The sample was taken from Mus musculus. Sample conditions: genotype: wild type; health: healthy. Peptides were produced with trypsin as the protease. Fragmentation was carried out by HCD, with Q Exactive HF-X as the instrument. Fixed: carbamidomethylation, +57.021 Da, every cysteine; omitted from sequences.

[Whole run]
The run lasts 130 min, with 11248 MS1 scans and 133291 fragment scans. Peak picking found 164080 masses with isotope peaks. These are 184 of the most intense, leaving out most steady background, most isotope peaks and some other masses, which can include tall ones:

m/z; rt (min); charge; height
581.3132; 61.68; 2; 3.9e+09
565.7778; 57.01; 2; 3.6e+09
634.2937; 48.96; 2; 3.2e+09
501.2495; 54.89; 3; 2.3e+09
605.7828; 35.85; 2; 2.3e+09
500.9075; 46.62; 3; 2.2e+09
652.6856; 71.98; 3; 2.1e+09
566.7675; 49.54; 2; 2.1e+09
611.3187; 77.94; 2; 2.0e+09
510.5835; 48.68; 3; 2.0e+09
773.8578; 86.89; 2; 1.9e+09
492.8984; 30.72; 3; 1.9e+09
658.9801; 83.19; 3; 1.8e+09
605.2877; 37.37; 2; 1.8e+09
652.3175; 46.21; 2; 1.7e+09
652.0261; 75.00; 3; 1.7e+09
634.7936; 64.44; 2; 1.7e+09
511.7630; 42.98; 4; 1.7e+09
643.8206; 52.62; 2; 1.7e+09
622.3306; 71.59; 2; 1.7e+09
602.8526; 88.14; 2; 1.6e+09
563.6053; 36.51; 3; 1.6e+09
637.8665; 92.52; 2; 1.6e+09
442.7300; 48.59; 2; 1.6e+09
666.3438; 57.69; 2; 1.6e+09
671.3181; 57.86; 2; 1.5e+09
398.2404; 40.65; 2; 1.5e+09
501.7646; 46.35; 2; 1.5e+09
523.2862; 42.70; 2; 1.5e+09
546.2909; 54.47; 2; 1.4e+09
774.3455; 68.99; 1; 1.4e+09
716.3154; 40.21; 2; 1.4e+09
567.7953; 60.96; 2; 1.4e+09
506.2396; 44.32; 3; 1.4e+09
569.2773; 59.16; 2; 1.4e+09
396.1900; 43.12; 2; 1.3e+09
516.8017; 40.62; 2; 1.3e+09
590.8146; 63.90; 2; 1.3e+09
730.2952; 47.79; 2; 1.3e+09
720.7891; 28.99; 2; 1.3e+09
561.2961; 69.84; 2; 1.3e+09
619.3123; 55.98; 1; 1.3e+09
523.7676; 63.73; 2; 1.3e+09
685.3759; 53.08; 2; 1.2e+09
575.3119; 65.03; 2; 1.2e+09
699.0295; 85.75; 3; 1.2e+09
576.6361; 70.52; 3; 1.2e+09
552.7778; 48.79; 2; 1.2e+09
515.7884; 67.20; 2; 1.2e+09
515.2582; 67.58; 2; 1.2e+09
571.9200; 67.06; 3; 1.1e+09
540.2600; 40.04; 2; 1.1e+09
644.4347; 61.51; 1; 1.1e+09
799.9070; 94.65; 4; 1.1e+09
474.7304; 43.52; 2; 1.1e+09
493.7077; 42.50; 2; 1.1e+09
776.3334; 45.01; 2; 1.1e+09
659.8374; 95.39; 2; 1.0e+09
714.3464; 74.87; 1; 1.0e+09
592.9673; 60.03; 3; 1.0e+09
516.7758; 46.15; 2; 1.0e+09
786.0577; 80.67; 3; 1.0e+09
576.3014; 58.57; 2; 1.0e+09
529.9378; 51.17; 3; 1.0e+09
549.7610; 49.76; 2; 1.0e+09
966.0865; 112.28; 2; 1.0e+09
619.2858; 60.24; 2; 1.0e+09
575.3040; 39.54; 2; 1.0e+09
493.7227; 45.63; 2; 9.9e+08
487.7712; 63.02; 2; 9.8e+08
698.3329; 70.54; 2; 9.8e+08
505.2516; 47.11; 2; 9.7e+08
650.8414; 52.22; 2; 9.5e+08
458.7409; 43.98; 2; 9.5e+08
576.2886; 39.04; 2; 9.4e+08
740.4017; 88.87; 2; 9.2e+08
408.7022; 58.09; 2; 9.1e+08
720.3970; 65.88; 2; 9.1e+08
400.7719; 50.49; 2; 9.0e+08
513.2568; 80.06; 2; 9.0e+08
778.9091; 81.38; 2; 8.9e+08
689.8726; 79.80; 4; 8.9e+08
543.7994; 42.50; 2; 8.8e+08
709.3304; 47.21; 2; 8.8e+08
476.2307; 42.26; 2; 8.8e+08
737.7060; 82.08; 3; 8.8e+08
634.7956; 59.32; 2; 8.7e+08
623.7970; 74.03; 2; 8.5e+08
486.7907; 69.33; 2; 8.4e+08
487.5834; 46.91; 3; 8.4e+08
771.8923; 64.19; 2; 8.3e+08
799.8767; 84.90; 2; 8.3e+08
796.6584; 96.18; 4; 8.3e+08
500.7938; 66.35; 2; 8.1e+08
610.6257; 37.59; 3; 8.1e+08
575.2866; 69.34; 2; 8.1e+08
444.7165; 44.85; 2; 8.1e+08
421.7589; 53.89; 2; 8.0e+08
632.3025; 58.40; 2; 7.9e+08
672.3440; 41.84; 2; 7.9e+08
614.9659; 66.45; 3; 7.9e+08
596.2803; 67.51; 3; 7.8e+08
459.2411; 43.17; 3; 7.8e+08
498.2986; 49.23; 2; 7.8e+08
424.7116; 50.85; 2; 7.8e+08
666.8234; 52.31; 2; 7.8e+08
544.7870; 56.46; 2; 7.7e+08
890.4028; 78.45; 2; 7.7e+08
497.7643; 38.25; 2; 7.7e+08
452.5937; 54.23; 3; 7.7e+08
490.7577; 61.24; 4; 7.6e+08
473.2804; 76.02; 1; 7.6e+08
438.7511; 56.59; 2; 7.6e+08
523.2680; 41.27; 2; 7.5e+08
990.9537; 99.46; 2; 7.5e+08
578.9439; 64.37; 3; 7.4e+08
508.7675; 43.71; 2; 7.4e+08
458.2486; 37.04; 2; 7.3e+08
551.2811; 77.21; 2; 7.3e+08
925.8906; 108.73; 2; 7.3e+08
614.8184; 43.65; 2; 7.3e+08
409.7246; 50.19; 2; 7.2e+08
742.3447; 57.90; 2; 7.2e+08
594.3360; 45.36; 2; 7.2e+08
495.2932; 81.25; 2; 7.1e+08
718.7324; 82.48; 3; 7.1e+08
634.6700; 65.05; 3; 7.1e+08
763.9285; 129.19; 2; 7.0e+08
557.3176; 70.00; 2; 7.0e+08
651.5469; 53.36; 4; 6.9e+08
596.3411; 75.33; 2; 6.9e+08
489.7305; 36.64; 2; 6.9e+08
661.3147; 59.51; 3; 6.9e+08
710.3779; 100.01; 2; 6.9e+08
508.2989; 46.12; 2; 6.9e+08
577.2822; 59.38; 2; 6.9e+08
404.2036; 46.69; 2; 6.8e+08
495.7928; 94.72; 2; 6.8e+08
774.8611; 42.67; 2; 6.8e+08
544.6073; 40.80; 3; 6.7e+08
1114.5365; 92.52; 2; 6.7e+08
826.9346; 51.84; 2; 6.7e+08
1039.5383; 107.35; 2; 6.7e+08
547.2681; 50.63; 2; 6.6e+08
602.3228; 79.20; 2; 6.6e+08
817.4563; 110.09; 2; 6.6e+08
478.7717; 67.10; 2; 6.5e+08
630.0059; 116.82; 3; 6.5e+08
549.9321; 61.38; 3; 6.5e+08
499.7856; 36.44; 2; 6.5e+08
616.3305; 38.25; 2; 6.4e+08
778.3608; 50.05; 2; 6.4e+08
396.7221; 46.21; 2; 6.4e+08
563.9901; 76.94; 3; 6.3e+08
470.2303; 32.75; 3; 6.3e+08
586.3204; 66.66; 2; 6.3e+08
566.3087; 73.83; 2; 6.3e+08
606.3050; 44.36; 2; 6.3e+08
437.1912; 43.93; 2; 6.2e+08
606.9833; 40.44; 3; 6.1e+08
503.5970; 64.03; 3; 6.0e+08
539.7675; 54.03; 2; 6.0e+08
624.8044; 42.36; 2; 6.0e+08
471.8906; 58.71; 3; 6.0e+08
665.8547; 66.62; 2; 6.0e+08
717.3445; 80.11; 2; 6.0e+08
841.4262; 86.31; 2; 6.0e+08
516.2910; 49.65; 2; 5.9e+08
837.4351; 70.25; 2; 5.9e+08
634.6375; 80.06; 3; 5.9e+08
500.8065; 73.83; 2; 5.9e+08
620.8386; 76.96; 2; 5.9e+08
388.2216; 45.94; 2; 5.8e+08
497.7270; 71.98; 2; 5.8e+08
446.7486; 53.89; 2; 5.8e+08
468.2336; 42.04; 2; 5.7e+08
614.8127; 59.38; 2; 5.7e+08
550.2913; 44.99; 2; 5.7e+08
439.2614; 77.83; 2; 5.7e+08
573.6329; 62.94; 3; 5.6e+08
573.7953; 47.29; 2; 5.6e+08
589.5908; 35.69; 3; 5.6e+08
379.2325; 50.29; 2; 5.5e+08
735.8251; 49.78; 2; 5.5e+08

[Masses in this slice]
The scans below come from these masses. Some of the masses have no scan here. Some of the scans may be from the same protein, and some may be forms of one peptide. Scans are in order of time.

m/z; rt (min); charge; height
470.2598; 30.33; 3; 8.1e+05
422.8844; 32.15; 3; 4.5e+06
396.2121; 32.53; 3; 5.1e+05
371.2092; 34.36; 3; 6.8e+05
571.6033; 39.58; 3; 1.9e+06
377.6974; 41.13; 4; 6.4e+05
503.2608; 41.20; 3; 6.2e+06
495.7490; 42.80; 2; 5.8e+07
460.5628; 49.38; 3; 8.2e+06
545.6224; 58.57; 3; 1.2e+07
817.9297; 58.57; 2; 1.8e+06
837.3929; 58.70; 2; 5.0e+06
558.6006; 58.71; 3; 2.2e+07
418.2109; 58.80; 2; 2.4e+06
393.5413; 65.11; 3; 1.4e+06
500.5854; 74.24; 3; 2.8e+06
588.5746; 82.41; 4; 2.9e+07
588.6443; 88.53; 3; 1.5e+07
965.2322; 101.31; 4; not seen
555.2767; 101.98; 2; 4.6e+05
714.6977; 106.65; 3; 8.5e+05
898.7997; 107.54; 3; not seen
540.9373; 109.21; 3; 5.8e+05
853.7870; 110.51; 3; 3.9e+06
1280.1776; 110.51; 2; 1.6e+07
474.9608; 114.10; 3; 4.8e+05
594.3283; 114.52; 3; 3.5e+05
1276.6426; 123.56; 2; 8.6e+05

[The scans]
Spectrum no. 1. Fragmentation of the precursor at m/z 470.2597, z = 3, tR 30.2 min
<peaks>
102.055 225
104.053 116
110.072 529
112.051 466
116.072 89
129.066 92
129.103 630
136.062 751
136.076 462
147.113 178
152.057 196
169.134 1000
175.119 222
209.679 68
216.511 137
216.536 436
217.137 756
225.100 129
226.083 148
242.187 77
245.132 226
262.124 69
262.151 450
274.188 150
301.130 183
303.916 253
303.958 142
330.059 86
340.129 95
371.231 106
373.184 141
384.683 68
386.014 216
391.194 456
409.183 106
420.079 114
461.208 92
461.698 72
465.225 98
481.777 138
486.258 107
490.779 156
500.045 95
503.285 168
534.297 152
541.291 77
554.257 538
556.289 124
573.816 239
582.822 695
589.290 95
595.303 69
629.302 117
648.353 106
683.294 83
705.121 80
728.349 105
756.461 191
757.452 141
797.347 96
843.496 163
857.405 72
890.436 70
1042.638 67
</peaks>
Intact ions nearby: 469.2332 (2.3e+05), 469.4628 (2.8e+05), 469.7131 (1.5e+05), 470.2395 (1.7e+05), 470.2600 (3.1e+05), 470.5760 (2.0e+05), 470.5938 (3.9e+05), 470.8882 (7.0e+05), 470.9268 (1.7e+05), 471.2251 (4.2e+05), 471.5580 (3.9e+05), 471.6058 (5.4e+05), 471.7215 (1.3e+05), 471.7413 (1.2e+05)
Ion assignments: y1 (147.113) | y7 (756.461) | y8 (843.496) | y9 2+ (490.779) | y10 2+ (534.297) | y11 2+ (582.822) | b2 (245.132) | y1-H2O (129.103) | y9-H2O 2+ (481.777) | y11-H2O 2+ (573.816) | a2 (217.137) | internal PSHS (409.183) | Imm-M (104.053) | Imm-H (110.072)
Call: LMPSHSPSTPVKK (near certain)
Protein: Uncharacterized protein (2310061I04Rik, Q3UM69)
Probably co-isolated: KLEDQNEYESR, 3+, precursor 470.89. Ions: y1 (175.119) | b2 (242.187) | y2 (262.151) | b3 (371.231) | y3 (391.194) | b4 (486.258) | y4 (554.257) | y6 (797.347) | b7 (857.405)

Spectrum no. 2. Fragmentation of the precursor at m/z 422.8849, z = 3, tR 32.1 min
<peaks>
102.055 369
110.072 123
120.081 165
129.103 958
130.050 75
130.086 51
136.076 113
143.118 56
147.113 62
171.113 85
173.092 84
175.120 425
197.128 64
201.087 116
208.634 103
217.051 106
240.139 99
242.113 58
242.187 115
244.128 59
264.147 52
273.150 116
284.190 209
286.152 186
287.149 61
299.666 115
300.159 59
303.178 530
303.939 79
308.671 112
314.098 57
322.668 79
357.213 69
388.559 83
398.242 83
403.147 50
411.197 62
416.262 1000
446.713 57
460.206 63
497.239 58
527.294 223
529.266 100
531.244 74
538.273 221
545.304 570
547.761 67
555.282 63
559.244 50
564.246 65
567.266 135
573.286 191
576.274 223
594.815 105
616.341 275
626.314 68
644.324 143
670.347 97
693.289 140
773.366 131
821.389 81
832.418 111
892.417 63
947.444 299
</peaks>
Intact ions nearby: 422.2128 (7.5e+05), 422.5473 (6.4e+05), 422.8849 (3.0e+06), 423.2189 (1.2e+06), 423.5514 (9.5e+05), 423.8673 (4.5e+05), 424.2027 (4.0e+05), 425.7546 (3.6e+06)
Ion assignments: y1 (147.113) | y8 (821.389) | y8 2+ (411.197) | b2 (242.187) | b3 (357.213) | b5 2+ (273.150) | b6 (616.341) | b6 2+ (308.671) | y1-H2O (129.103) | y1-NH3 (130.086) | b5-H2O 2+ (264.147) | b6-H2O 2+ (299.666) | b6-NH3 2+ (300.159)
Call: KLDSTAGM(+15.99)PNSK via the M+2 peak (long shot); or KLDSTAGMP(+15.99)NSK via the M+2 peak (long shot)
Protein: Proliferation marker protein Ki-67 (Mki67, E9PVX6), if the peptide is right

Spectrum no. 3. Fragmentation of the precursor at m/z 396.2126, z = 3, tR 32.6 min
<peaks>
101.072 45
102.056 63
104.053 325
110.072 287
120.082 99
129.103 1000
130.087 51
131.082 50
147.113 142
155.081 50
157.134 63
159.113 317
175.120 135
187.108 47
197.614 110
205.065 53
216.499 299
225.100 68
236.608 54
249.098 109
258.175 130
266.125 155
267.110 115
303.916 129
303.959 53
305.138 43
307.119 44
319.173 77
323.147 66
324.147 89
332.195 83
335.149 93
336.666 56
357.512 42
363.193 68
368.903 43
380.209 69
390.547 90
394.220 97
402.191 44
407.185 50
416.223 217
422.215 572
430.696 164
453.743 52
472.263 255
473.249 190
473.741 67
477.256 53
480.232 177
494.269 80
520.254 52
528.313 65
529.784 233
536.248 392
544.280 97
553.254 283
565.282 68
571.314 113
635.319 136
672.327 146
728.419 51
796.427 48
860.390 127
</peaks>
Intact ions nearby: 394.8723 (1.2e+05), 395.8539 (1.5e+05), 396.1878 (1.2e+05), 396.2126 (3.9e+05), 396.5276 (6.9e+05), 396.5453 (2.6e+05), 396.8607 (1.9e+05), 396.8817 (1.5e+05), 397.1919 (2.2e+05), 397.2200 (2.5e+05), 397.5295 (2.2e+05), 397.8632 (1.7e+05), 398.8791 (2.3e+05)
Ion assignments: y1 (175.120) | y2 (335.149) | y3 2+ (236.608) | y5 (672.327) | y5 2+ (336.666) | y6 2+ (402.191) | y7 (860.390) | y7 2+ (430.696) | y8 2+ (480.232) | y9 2+ (544.280) | Imm-M (104.053) | Imm-H (110.072)
Call: VKVGMTVHCR (near certain)
Protein: Transcription elongation factor SPT6 (Supt6h, Q62383)

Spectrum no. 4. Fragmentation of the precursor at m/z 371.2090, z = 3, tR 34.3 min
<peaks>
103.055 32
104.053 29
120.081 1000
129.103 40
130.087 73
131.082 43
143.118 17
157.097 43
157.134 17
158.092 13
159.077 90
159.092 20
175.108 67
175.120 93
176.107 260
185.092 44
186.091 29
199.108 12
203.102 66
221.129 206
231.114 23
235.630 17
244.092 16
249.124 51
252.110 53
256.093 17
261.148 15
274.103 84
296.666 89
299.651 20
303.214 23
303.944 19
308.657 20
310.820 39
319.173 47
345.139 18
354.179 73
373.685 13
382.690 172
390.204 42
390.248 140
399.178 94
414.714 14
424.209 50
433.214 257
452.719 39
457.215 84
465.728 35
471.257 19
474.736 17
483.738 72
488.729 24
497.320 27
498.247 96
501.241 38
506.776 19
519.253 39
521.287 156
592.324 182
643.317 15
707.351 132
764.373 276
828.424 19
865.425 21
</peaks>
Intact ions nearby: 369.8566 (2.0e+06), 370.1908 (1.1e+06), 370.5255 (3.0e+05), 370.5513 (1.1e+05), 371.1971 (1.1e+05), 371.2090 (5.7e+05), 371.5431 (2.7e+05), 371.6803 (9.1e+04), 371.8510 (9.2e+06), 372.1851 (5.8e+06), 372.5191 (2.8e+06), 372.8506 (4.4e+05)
Ion assignments: y1 (175.120) | y4 (497.320) | y7 (828.424) | y7 2+ (414.714) | y8 2+ (471.257) | y9 2+ (506.776) | y1-NH3 (158.092) | a2 (143.118)
Call: VALDSEPKPR (very likely)
Protein: Proliferation marker protein Ki-67 (Mki67, E9PVX6)
Probably co-isolated: FTTGDAMSKR, 3+, precursor 371.85. Ions: b2 (249.124) | y2 (303.214) | y3 (390.248) | y4 (521.287) | y5 (592.324) | y6 (707.351) | y7 (764.373) | y8 (865.425)

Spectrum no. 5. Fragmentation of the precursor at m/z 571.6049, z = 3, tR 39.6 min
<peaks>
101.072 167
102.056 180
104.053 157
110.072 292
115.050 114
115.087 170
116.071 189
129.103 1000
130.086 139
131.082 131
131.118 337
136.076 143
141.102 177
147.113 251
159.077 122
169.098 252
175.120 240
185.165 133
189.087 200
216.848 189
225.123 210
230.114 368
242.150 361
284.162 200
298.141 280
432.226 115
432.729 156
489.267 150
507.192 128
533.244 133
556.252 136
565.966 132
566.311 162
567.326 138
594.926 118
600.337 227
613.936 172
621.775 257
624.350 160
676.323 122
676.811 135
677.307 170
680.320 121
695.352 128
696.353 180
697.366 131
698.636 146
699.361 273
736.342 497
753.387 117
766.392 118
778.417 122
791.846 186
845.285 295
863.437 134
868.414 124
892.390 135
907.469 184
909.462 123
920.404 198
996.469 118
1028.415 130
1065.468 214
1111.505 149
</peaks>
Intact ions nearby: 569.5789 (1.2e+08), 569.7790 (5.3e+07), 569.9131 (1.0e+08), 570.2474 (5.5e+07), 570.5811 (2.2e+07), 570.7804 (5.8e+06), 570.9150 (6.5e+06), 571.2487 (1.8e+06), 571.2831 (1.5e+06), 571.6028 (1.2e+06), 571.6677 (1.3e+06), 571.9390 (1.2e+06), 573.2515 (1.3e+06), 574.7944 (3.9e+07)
Ion assignments: y1 (175.120) | y4 (567.326) | y4 2+ (284.162) | y5 (624.350) | y6 (753.387) | y7 (868.414) | y8 (996.469) | y9 (1111.505) | y9 2+ (556.252) | y10 2+ (621.775) | y12 2+ (736.342) | b2 (242.150) | y11-H2O 2+ (676.811) | y13-NH3 2+ (791.846) | b2-NH3 (225.123) | Imm-Q (101.072) | Imm-E (102.056) | Imm-M (104.053) | Imm-Y (136.076) | y11-H2O 2+ iso1 (677.307)
Call: LQTQMDQDEGTKYR (near certain)
Protein: Conserved oligomeric Golgi complex subunit 3 (Cog3, E9QL65)

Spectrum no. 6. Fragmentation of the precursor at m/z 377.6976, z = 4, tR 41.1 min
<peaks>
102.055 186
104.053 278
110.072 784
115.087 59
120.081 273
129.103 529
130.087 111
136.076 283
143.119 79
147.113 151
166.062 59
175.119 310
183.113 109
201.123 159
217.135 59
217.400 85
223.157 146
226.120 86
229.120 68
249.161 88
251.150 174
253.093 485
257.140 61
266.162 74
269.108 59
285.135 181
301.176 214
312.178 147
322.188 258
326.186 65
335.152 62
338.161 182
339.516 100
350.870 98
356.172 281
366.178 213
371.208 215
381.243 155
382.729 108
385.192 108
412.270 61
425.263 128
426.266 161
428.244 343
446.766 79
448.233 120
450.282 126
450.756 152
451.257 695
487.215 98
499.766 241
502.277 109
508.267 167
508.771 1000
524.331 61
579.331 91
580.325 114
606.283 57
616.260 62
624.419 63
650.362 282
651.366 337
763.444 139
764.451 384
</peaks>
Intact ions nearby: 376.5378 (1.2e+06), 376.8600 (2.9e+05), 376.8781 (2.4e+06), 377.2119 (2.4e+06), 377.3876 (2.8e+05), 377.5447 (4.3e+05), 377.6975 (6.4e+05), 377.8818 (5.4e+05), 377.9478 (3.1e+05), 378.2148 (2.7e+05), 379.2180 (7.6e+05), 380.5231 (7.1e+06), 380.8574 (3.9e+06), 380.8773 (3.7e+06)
Ion assignments: y1 (147.113) | y3 (412.270) | y5 (624.419) | y6 2+ (381.243) | y7 2+ (446.766) | b2 (285.135) | b3 (356.172) | b4 (487.215) | b5 (616.260) | b9 3+ (366.178) | y1-H2O (129.103) | y1-NH3 (130.087) | y8-H2O 2+ (502.277) | b3-H2O (338.161) | a2 (257.140) | Imm-E (102.055) | Imm-M (104.053) | Imm-H (110.072) | Imm-F (120.081)
Call: HFAMEMHIVHKK (near certain)
Protein: Carbonic anhydrase 4 (Ca4, Q64444)

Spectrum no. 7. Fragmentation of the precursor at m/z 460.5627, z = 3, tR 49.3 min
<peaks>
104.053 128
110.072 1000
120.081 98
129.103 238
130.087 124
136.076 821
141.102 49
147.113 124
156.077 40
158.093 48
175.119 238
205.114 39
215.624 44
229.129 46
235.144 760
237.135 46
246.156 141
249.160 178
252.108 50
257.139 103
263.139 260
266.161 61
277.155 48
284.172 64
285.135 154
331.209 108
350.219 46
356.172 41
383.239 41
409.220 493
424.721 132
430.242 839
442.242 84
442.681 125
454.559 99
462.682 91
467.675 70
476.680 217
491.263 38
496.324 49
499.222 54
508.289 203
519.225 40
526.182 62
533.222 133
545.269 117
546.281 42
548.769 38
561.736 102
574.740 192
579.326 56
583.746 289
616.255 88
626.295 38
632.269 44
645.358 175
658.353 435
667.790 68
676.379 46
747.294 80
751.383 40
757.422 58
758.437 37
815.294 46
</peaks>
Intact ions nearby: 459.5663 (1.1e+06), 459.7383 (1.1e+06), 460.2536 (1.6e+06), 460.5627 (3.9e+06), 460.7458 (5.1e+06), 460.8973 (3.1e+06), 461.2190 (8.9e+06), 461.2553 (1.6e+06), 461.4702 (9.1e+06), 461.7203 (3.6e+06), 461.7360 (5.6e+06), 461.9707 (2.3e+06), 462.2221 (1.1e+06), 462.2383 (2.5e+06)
Relative to scan 6, this peptide measures about 128.10 Da lighter. The peaks in common include scan 6's b2, b3, b5 and y1. Shifted by that mass: scan 6's y3 to 284.172 (y2 here), y5 to 496.324 (y4 here).
Ion assignments: y1 (147.113) | y2 (284.172) | y3 (383.239) | y4 (496.324) | b2 (285.135) | b3 (356.172) | b5 (616.255) | b6 (747.294) | b7 2+ (442.681) | b8 2+ (499.222) | y1-H2O (129.103) | y1-NH3 (130.087) | y2-H2O (266.161) | a2 (257.139) | parent-H2O 3+ (454.559) | internal HIV (350.219) | Imm-M (104.053) | Imm-H (110.072) | Imm-F (120.081)
Call: HFAMEMHIVHK (near certain)
Protein: Carbonic anhydrase 4 (Ca4, Q64444)
Probably co-isolated: HNNCMASHLTPAVYAR, 4+, precursor 461.22. Ions: y1 (175.119) | y2 (246.156) | b2 (252.108) | y3 (409.220) | y4 (508.289) | b4 (526.182) | y5 (579.326) | y6 (676.379) | b7 (815.294)

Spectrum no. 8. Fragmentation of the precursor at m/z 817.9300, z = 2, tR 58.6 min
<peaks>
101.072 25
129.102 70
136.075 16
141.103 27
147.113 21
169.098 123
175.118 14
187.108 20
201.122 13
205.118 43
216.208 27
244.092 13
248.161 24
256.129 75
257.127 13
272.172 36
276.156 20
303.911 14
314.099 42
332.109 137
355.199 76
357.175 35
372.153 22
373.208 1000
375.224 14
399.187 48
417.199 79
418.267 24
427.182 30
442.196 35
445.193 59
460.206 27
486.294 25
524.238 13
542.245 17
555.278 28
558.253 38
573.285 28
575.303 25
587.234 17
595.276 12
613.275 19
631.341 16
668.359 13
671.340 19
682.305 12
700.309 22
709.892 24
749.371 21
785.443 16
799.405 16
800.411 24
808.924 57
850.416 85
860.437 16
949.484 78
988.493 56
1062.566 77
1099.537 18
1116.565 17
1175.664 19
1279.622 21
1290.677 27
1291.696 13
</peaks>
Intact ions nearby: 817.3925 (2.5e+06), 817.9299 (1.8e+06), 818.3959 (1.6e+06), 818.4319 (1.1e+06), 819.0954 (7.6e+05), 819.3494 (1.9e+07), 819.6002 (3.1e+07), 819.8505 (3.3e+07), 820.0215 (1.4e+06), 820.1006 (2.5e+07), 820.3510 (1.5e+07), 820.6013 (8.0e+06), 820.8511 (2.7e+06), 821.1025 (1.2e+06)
Ion assignments: y1 (147.113) | y2 (248.161) | y4 (418.267) | y7 (749.371) | y8 (850.416) | y9 (949.484) | y10 (1062.566) | y11 (1175.664) | y12 (1290.677) | y13 2+ (709.892) | b4 (460.206) | b5 (573.285) | b7 (785.443) | y1-H2O (129.102) | y8-NH3 2+ (417.199) | b4-H2O (442.196) | b5-H2O (555.278) | b6-H2O (668.359) | parent-H2O 2+ (808.924) | internal SED-H2O (314.099) | internal SED (332.109)
Call: ESKDILVTSEDGITK (near certain)
Protein: Enoyl-CoA delta isomerase 2 (Eci2, Q9WUR2) (or a close relative)
Probably co-isolated: IDQYQGADAVGLEEK, 2+, precursor 818.40. Ions: y2 (276.156) | b3 (357.175) | y5 (575.303) | y8 (860.437) | y10 (988.493) | y12 (1279.622)

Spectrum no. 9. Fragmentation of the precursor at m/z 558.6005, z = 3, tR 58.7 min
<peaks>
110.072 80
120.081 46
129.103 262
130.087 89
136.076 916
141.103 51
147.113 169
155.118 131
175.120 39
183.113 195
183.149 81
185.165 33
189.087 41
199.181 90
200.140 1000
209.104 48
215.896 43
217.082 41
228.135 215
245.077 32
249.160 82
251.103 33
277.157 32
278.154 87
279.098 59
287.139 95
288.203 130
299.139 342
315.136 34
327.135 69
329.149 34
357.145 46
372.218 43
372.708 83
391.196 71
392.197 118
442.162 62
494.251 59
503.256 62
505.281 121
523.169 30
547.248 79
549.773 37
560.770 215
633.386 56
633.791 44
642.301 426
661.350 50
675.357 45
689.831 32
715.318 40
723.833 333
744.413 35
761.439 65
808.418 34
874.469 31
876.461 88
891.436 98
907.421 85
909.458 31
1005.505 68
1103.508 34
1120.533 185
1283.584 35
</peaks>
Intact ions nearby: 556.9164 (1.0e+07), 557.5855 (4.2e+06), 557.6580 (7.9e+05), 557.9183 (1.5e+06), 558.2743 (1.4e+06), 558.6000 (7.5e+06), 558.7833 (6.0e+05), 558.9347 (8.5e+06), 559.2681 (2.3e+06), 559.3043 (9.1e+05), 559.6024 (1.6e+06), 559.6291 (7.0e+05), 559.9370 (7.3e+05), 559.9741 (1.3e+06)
Ion assignments: y1 (147.113) | y2 (278.154) | y3 (392.197) | y4 (505.281) | y6 (761.439) | y7 (876.461) | y8 (1005.505) | y8 2+ (503.256) | y9 (1120.533) | y9 2+ (560.770) | y10 (1283.584) | y10 2+ (642.301) | y11 2+ (723.833) | b2 (228.135) | b3 (391.196) | y1-H2O (129.103) | y1-NH3 (130.087) | y6-NH3 (744.413) | y6-NH3 2+ (372.708) | y8-H2O 2+ (494.251) | y9-NH3 (1103.508) | y10-NH3 2+ (633.791) | y11-NH3 2+ (715.318) | a2 (200.140) | internal DE-CO (217.082) | internal DE (245.077) | internal LY-CO (249.160) | internal YD-CO (251.103) | internal LY (277.157) | internal YD (279.098) | internal YY-CO (299.139) | internal YY (327.135) | internal YYD (442.162) | internal YDED (523.169) | Imm-Y (136.076)
Call: NLYYDEDQKLNMK (near certain)
Protein: Carbonic anhydrase 4 (Ca4, Q64444)

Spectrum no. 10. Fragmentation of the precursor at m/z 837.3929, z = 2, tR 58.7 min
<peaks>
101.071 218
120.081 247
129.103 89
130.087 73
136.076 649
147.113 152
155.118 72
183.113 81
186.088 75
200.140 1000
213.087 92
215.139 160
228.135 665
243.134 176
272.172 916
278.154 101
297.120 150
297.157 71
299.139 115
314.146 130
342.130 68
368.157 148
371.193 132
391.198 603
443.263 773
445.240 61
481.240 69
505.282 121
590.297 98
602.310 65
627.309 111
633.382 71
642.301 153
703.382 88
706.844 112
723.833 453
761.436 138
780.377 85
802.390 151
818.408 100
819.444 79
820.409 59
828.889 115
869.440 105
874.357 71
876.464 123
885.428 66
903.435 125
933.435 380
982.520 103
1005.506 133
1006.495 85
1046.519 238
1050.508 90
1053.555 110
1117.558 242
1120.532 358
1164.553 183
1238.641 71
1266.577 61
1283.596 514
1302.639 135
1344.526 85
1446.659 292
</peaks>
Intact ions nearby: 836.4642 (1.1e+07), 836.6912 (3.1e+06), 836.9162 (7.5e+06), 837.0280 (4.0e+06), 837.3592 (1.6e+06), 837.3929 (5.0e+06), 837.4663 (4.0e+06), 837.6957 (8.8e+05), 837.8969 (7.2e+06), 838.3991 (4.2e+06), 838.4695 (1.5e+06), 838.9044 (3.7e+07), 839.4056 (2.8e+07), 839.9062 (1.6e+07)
The same neutral mass as scan 9, at another charge and at about the same time. The peaks in common include scan 9's y4, y6, y7, y8, y9, y10, y10 2+ and y11 2+.
Ion assignments: y1 (147.113) | y2 (278.154) | y4 (505.282) | y5 (633.382) | y6 (761.436) | y7 (876.464) | y8 (1005.506) | y9 (1120.532) | y10 (1283.596) | y10 2+ (642.301) | y11 (1446.659) | y11 2+ (723.833) | y12 2+ (780.377) | b2 (228.135) | b3 (391.198) | y1-H2O (129.103) | y1-NH3 (130.087) | y10-NH3 (1266.577) | a2 (200.140) | parent-NH3 2+ (828.889) | Imm-Q (101.071) | Imm-Y (136.076)
Call: NLYYDEDQKLNMK (near certain)
Protein: Carbonic anhydrase 4 (Ca4, Q64444)
Probably co-isolated: LEQGQAIDDLM(+15.99)PAQK, 2+, precursor 836.91. Ions: b2 (243.134) | b3 (371.193) | y4 (443.263) | y5 (590.297) | b6 (627.309) | y6 (703.382) | y7 (818.408) | y8 (933.435) | y9 (1046.519) | y10 (1117.558) | y12 (1302.639)

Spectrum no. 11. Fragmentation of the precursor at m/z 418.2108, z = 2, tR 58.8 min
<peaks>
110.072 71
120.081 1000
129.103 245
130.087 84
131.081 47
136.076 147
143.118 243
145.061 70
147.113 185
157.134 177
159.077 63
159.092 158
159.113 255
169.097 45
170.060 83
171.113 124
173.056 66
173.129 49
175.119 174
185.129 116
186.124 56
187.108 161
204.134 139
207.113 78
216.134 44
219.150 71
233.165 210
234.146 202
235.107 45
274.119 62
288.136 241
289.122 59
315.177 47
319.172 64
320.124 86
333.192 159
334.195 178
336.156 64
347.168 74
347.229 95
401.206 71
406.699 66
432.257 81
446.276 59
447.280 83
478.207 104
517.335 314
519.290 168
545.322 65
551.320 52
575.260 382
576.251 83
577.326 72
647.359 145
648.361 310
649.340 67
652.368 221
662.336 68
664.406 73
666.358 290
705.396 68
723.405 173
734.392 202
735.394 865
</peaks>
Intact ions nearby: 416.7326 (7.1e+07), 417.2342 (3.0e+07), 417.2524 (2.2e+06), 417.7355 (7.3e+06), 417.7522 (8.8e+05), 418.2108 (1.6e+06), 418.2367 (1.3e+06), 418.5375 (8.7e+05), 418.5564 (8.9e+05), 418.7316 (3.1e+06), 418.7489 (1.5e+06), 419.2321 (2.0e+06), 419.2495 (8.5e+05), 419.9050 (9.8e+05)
Ion assignments: y1 (175.119) | y3 (347.168) | y4 (478.207) | y5 (575.260) | y5 2+ (288.136) | a2 (233.165) | Imm-F (120.081)
Call: IFPMGDR (long shot)
Protein: Proteasome subunit beta type-3 (Psmb3, Q9R1P1), if the peptide is right
Probably co-isolated: AVFSISGR, 2+, precursor 418.73. Ions: b2 (171.113) | y3 (319.172) | y4 (432.257) | y5 (519.290) | y6 (666.358)

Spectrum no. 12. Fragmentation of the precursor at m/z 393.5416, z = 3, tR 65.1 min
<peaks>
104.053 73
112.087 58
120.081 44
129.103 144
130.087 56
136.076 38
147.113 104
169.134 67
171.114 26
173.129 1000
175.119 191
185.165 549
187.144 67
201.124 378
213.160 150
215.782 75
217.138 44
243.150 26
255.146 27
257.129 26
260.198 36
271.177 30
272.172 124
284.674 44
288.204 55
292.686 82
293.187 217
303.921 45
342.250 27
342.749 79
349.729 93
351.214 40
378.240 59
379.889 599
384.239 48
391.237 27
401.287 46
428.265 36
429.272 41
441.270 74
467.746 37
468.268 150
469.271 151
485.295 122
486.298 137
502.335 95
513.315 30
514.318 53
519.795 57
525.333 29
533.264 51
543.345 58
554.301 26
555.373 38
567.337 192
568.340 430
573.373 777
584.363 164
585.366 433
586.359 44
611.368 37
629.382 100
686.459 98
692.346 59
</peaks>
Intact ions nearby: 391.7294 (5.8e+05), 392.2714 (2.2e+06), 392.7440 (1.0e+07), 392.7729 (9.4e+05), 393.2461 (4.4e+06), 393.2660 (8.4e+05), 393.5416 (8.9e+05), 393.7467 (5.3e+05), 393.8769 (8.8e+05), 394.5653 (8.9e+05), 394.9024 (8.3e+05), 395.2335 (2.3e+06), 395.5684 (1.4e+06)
Ion assignments: y1 (147.113) | y2 (260.198) | y3 (391.237) | y5 (692.346) | y7 2+ (467.746) | y8 2+ (533.264) | y1-H2O (129.103) | y1-NH3 (130.087) | a2 (217.138) | Imm-M (104.053)
Call: IMNKWDMLK (very likely)
Protein: Myotonin-protein kinase (Dmpk, P54265)
Probably co-isolated: VIATLLR, 2+, precursor 393.27. Ions: y1 (175.119) | b2 (213.160) | y2 (288.204) | y3 (401.287) | y4 (502.335) | y5 (573.373) | y6 (686.459)

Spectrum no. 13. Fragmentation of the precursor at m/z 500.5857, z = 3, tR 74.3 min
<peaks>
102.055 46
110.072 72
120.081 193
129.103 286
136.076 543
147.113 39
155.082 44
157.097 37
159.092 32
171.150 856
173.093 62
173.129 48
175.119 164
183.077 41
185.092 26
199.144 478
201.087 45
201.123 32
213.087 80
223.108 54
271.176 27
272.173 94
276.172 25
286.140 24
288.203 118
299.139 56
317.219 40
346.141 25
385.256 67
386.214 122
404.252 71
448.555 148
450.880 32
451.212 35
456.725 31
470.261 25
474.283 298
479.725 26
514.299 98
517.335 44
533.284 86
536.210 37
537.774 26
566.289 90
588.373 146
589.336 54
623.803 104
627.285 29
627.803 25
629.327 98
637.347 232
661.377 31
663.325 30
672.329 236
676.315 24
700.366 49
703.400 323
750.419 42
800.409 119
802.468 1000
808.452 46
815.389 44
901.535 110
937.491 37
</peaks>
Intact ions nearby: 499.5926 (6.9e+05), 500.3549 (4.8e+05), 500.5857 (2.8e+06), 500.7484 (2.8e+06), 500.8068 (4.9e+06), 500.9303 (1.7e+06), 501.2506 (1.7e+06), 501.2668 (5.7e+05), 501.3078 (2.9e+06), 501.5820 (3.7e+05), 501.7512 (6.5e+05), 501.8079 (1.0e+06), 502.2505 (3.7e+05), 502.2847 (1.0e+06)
Ion assignments: y1 (175.119) | y3 (386.214) | y4 (533.284) | y5 (661.377) | y6 (808.452) | y7 (937.491) | y8 2+ (537.774) | y9 2+ (566.289) | y10 2+ (623.803) | y11 2+ (672.329) | y11 3+ (448.555) | b1 (157.097) | b11 2+ (663.325) | a1 (129.103) | internal PDGHE (536.210) | Imm-E (102.055) | Imm-H (110.072) | Imm-F (120.081)
Call: (+43.01)-LPDGHEFKFPNR (very likely)
Protein: Galectin-1 (Lgals1, P16045)

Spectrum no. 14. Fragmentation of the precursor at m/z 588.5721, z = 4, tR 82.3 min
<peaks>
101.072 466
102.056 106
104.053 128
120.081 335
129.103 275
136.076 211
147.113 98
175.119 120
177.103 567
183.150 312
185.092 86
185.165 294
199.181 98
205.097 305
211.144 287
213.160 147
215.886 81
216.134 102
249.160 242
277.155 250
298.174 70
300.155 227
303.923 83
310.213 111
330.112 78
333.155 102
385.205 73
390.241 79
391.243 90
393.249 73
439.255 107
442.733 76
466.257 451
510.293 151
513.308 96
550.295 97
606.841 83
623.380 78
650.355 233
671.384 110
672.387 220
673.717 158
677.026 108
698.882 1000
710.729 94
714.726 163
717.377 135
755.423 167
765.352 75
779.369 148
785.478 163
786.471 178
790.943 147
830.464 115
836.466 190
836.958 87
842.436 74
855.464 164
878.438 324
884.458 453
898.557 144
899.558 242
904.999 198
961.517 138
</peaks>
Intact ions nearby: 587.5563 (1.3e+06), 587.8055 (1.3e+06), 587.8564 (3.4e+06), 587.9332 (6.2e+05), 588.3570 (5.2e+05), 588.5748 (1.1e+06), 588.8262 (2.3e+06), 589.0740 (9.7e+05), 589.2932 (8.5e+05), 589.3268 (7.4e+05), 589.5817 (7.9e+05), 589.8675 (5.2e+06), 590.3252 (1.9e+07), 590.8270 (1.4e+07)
Ion assignments: y1 (175.119) | y8 (884.458) | y8 2+ (442.733) | y10 2+ (550.295) | y11 2+ (606.841) | y13 2+ (698.882) | y13 3+ (466.257) | y14 2+ (755.423) | y15 2+ (790.943) | y16 2+ (855.464) | y17 2+ (904.999) | y19 3+ (673.717) | b2 (205.097) | b3 (333.155) | b8 (842.436) | y7-H2O 2+ (385.205) | a2 (177.103) | internal PL-CO (183.150) | internal PS (185.092) | internal LV-CO (185.165) | internal PL (211.144) | internal LV (213.160) | internal SK (216.134) | internal LPS (298.174) | internal VEA (300.155) | internal PLV (310.213) | internal PLVE (439.255) | internal PLVEA (510.293) | internal PLVEAL (623.380) | Imm-Q (101.072) | Imm-E (102.056) | Imm-F (120.081)
Call: GFQPLVEALPSISKPHSTSTVR (near certain)
Protein: Carbonic anhydrase 4 (Ca4, Q64444)

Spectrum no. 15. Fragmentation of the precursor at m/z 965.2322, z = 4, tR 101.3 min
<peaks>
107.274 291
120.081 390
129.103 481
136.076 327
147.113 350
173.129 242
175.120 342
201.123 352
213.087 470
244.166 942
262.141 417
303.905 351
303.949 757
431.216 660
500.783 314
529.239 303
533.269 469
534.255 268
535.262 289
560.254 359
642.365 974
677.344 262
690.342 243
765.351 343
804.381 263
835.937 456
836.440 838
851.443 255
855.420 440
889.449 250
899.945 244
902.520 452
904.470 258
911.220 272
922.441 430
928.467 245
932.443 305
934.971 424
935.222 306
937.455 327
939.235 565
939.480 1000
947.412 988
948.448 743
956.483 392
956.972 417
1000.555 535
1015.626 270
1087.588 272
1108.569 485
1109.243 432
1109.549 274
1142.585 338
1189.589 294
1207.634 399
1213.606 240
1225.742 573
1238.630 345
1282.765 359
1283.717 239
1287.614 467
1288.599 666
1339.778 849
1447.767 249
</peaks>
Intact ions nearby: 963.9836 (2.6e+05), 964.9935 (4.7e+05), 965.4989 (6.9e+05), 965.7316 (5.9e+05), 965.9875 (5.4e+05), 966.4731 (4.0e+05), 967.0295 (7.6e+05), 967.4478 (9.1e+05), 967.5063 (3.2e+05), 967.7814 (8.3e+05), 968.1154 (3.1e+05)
Ion assignments: nothing assigned
Call: unidentified

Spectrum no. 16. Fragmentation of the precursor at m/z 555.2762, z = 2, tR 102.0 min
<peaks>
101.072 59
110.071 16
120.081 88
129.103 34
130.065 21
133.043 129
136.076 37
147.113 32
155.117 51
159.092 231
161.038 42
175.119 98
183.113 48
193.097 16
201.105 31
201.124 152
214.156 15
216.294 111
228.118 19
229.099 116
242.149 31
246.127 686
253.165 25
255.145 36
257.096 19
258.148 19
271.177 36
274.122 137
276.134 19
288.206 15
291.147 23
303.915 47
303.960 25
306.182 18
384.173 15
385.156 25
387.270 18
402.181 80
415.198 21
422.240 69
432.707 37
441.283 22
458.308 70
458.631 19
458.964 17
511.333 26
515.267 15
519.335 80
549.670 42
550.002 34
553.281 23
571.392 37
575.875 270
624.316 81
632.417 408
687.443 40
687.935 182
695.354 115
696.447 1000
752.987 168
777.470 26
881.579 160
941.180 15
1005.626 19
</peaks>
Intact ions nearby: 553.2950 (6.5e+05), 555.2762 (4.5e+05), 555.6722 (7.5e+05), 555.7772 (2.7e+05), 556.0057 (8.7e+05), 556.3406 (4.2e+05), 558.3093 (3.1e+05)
Ion assignments: y1 (147.113) | y3 (422.240) | y4 (553.281) | y5 (624.316) | y6 (695.354) | b3 (415.198) | y1-H2O (129.103) | y2-NH3 (258.148) | y7-NH3 2+ (432.707) | a2 (201.124) | Imm-Q (101.072) | Imm-F (120.081) | Imm-W (159.092)
Call: DLWAAMFQK (near certain)
Protein: Trafficking protein particle complex subunit 6A (Trappc6a, Q78XR0)
Probably co-isolated: CLQLLRPGGVLAVLR, 3+, precursor 555.67. Ions: y1 (175.119) | b2 (274.122) | y2 (288.206) | y3 (387.270) | b3 (402.181) | y4 (458.308) | b4 (515.267) | y5 (571.392)

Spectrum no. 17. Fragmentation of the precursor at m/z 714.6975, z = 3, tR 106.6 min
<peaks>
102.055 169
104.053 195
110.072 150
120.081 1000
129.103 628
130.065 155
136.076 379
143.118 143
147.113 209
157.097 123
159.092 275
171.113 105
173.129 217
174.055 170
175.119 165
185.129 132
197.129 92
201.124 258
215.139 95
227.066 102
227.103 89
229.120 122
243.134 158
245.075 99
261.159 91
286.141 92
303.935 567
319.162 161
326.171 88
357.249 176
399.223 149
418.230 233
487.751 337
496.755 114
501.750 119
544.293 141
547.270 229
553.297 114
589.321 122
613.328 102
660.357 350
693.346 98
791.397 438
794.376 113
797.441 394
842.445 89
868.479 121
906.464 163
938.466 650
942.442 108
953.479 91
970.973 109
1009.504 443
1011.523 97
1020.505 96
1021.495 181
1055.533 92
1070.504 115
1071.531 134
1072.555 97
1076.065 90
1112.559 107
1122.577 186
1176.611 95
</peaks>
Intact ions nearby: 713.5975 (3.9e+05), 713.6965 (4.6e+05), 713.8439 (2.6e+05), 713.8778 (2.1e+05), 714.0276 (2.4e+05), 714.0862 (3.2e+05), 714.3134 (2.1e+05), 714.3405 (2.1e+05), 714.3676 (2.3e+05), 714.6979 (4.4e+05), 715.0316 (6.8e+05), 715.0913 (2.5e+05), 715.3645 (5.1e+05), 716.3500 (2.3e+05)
Ion assignments: y1 (147.113) | y3 (319.162) | y4 (418.230) | y5 (547.270) | y6 (660.357) | y7 (791.397) | y8 (938.466) | y9 (1009.504) | b2 (245.075) | b9 (1020.505) | y1-H2O (129.103) | b2-H2O (227.066) | b9-H2O 2+ (501.750) | a1 (102.055) | internal EVG (286.141) | internal IEVG (399.223) | Imm-M (104.053) | Imm-F (120.081)
Call: EDSKDKFAVLAFMIEVGDK (near certain)
Protein: Carbonic anhydrase 4 (Ca4, Q64444)

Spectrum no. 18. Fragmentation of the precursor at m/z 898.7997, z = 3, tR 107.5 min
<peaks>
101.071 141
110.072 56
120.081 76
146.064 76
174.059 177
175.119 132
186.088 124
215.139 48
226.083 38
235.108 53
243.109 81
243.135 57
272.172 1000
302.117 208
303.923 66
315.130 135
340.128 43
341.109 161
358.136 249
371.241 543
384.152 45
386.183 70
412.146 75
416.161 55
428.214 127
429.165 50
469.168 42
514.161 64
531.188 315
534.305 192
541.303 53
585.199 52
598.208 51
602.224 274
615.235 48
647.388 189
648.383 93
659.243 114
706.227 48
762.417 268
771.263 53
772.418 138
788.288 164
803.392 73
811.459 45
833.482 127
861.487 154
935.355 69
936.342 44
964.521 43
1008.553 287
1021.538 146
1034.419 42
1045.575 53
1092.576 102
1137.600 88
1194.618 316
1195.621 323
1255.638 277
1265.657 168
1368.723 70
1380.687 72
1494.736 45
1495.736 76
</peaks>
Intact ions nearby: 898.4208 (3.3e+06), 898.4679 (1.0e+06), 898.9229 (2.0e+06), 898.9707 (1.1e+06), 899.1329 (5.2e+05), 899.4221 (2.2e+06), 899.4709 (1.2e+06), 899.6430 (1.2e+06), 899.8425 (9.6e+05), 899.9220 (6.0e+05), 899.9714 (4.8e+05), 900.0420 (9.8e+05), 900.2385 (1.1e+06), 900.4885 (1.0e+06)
Ion assignments: y1 (175.119) | b2 (243.135) | b9 (1008.553) | a2 (215.139) | Imm-Q (101.071) | Imm-H (110.072) | Imm-F (120.081)
Call: ELFSPLHALNFGIGGDSTQHVLWR (toss-up)
Protein: Platelet-activating factor acetylhydrolase IB subunit alpha1 (Pafah1b3, Q61205), if the peptide is right

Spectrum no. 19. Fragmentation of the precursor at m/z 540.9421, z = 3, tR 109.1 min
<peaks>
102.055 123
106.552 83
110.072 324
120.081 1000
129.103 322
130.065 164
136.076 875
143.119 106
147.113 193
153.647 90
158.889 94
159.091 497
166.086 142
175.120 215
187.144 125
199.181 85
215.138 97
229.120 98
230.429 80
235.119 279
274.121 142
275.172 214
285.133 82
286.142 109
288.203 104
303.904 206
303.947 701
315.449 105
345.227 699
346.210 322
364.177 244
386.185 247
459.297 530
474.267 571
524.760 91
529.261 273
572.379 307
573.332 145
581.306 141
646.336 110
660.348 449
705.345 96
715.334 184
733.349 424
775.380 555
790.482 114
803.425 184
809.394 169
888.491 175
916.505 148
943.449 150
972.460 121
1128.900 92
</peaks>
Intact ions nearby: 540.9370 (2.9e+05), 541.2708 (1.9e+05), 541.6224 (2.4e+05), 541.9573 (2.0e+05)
Ion assignments: y1 (175.120) | y2 (288.203) | y3 (345.227) | y4 (474.267) | y5 (660.348) | y6 (775.380) | b2 (235.119) | b4 (529.261) | b6 (733.349) | y4-NH3 2+ (229.120) | b3-H2O (364.177) | b6-H2O (715.334) | b8-H2O (943.449) | internal GLD (286.142) | Imm-E (102.055) | Imm-H (110.072) | Imm-F (120.081) | Imm-W (159.091)
Call: HPFFFGLDWEGLR (very likely)
Protein: Myotonin-protein kinase (Dmpk, P54265)

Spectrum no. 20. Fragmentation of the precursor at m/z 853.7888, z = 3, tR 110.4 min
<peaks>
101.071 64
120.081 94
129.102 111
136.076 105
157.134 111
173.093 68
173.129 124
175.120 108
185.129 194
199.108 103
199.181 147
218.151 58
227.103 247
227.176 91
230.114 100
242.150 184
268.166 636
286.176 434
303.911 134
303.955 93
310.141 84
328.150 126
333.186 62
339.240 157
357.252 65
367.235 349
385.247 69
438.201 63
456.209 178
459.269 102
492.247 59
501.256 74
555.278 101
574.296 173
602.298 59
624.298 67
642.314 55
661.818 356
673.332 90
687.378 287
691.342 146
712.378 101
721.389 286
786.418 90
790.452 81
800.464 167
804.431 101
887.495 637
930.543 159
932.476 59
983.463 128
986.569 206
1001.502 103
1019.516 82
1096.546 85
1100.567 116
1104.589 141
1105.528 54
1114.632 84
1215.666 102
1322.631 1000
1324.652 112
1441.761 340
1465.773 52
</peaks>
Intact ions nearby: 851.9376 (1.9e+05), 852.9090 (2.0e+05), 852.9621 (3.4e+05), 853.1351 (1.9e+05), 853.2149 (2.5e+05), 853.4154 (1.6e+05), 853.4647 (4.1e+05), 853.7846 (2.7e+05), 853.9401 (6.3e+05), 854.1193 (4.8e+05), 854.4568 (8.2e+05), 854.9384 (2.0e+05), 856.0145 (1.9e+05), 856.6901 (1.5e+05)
Ion assignments: y1 (175.120) | y4 (459.269) | y5 (574.296) | y6 (687.378) | y7 (800.464) | y8 (887.495) | y9 (986.569) | y10 (1114.632) | y11 (1215.666) | y13 (1441.761) | y13 2+ (721.389) | b2 (173.093) | b5 (492.247) | b7 (691.342) | b8 (804.431) | b9 (932.476) | b10 (1019.516) | y13-H2O 2+ (712.378) | b6-H2O (602.298) | b7-H2O (673.332) | b8-H2O (786.418) | b10-H2O (1001.502) | b11-H2O (1100.567) | internal PET-H2O (310.141) | internal PET (328.150) | internal PETQ (456.209) | internal PETQV (555.278) | internal PETQVS (642.314) | Imm-Q (101.071) | Imm-F (120.081)
Call: TATFAQALQSVPETQVSILDNGLR (near certain)
Protein: Cytochrome b-c1 complex subunit 1, mitochondrial (Uqcrc1, Q9CZ13)

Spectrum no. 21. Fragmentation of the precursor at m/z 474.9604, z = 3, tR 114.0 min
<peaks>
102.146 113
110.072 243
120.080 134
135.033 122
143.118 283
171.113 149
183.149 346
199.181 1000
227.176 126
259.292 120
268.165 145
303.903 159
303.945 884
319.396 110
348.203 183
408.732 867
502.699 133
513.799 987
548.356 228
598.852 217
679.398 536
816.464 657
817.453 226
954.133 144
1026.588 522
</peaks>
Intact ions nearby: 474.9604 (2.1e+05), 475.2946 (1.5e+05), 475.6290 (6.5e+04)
Ion assignments: y4 (548.356) | y5 (679.398) | y6 (816.464) | y6 2+ (408.732) | y8 (1026.588) | y8 2+ (513.799) | y10 2+ (598.852) | b2 (227.176) | a2 (199.181) | internal IG-CO (143.118) | internal IG (171.113) | internal GLP (268.165) | internal PIH (348.203) | Imm-H (110.072) | Imm-F (120.080)
Call: LIGLPIHMLFLR (very likely)
Protein: Uncharacterized protein (2310061I04Rik, Q3UM69)

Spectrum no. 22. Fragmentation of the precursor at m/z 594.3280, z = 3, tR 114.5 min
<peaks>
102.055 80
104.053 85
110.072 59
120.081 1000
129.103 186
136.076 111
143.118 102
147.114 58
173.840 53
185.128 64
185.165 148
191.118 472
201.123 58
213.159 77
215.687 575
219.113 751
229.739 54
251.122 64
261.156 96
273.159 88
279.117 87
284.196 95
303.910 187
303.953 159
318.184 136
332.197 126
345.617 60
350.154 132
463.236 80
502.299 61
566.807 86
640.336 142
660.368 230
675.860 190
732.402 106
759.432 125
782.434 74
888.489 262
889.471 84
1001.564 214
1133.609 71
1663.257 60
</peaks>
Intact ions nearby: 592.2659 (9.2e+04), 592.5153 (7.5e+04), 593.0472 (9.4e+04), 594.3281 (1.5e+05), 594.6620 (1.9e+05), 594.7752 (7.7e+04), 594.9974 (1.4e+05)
Ion assignments: y1 (147.114) | y2 (261.156) | y6 (660.368) | y7 (759.432) | y8 (888.489) | y9 (1001.564) | y10 2+ (566.807) | y11 2+ (640.336) | y12 2+ (675.860) | y13 2+ (732.402) | b2 (219.113) | b3 (318.184) | b5 (502.299) | y1-H2O (129.103) | a2 (191.118) | internal LA (185.128) | internal VL-CO (185.165) | internal VL (213.159) | internal FM-CO (251.122) | internal FM (279.117) | internal AVL (284.196) | internal LAF (332.197) | internal AFM (350.154) | internal LAFM (463.236) | Imm-E (102.055) | Imm-M (104.053) | Imm-F (120.081)
Call: FAVLAFMIEVGDKVNK (near certain)
Protein: Carbonic anhydrase 4 (Ca4, Q64444)

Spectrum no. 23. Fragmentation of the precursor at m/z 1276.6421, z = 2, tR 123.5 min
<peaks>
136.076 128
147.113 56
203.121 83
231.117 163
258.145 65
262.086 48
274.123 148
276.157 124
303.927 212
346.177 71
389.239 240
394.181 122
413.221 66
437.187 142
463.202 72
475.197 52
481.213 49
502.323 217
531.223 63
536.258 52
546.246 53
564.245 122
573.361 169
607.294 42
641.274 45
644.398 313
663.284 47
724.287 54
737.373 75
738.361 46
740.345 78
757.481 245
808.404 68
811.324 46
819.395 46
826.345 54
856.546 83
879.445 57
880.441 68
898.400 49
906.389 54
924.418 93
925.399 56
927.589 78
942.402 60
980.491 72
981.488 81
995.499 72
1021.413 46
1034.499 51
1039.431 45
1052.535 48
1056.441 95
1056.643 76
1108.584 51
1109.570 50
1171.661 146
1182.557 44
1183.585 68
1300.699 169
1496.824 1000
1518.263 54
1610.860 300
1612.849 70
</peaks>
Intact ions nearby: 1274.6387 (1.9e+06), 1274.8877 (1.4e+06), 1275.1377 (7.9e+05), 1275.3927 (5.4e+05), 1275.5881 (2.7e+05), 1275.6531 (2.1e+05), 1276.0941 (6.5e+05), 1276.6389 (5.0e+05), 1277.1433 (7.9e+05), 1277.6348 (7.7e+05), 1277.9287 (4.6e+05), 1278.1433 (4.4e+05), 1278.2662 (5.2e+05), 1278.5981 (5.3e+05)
Ion assignments: y1 (147.113) | y2 (276.157) | y3 (389.239) | y4 (502.323) | y5 (573.361) | y6 (644.398) | y7 (757.481) | y8 (856.546) | y9 (927.589) | y10 (1056.643) | y11 (1171.661) | y12 (1300.699) | y14 (1496.824) | y15 (1610.860) | b2 (231.117) | b3 (394.181) | b4 (481.213) | b8 (942.402) | b9 (1056.441) | y2-H2O (258.145) | b4-H2O (463.202) | b5-H2O (564.245) | b6-H2O (724.287) | b7-H2O (811.324) | b9-NH3 (1039.431) | a2 (203.121) | internal TC (262.086) | internal CSLN (475.197) | internal PVEDEA (641.274) | Imm-Y (136.076)
Call: MVYSTCSLNPVEDEAVIAALLEK (near certain)
Protein: RNA cytosine C(5)-methyltransferase NSUN2 (Nsun2, Q1HFZ0)
Probably co-isolated: LCYVALDFEQEMATAASSSSLEK, 2+, precursor 1275.59. Ions: b2 (274.123) | b3 (437.187) | b4 (536.258) | b5 (607.294) | y7 (737.373) | y8 (808.404) | y9 (879.445) | y10 (980.491)

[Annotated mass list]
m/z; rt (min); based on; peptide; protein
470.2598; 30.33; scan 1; LMPSHSPSTPVKK; Uncharacterized protein (Q3UM69)
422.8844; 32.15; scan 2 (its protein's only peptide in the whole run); KLDSTAGM(+15.99)PNSK via the M+2 peak (only a guess); Mki67, if the peptide is right (rests on one peptide)
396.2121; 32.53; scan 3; VKVGMTVHCR; Supt6h
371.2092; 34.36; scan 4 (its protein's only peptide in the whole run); VALDSEPKPR; Mki67 (rests on one peptide)
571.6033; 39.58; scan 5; LQTQMDQDEGTKYR; Cog3
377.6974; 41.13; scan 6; HFAMEMHIVHKK; Ca4
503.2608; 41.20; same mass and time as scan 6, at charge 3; HFAMEMHIVHKK; Ca4
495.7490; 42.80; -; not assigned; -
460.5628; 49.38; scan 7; HFAMEMHIVHK; Ca4
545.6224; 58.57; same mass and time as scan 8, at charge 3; ESKDILVTSEDGITK; Eci2 (or a close relative)
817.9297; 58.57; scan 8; ESKDILVTSEDGITK; Eci2 (or a close relative)
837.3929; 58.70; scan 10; NLYYDEDQKLNMK; Ca4
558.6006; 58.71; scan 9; NLYYDEDQKLNMK; Ca4
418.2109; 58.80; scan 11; IFPMGDR (only a guess); Psmb3, if the peptide is right
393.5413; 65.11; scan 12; IMNKWDMLK; Dmpk
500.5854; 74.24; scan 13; (+43.01)-LPDGHEFKFPNR; Lgals1
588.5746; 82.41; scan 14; GFQPLVEALPSISKPHSTSTVR; Ca4
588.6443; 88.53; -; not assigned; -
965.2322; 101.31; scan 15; not assigned; -
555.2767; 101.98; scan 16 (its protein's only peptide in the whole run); DLWAAMFQK; Trappc6a (rests on one peptide)
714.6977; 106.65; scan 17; EDSKDKFAVLAFMIEVGDK; Ca4
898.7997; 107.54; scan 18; ELFSPLHALNFGIGGDSTQHVLWR (uncertain); Pafah1b3, if the peptide is right
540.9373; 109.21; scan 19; HPFFFGLDWEGLR; Dmpk
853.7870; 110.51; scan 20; TATFAQALQSVPETQVSILDNGLR; Uqcrc1
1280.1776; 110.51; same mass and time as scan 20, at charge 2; TATFAQALQSVPETQVSILDNGLR; Uqcrc1
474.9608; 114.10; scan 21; LIGLPIHMLFLR; Uncharacterized protein (Q3UM69)
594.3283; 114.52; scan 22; FAVLAFMIEVGDKVNK; Ca4
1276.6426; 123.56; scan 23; MVYSTCSLNPVEDEAVIAALLEK; Nsun2

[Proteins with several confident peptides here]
- Scans 1 and 21: 2 peptides of Uncharacterized protein (2310061I04Rik, Q3UM69). These scans cover residues 256-267 and 302-314 of its 338 residues.
- Scans 6, 7, 9, 10, 14, 17 and 22: 6 peptides of Carbonic anhydrase 4 (Ca4, Q64444). These scans cover residues 133-144, 150-193 and 248-260 of its 305 residues.
- Scans 12 and 19: 2 peptides of Myotonin-protein kinase (Dmpk, P54265). These scans cover residues 101-109 and 336-348 of its 631 residues.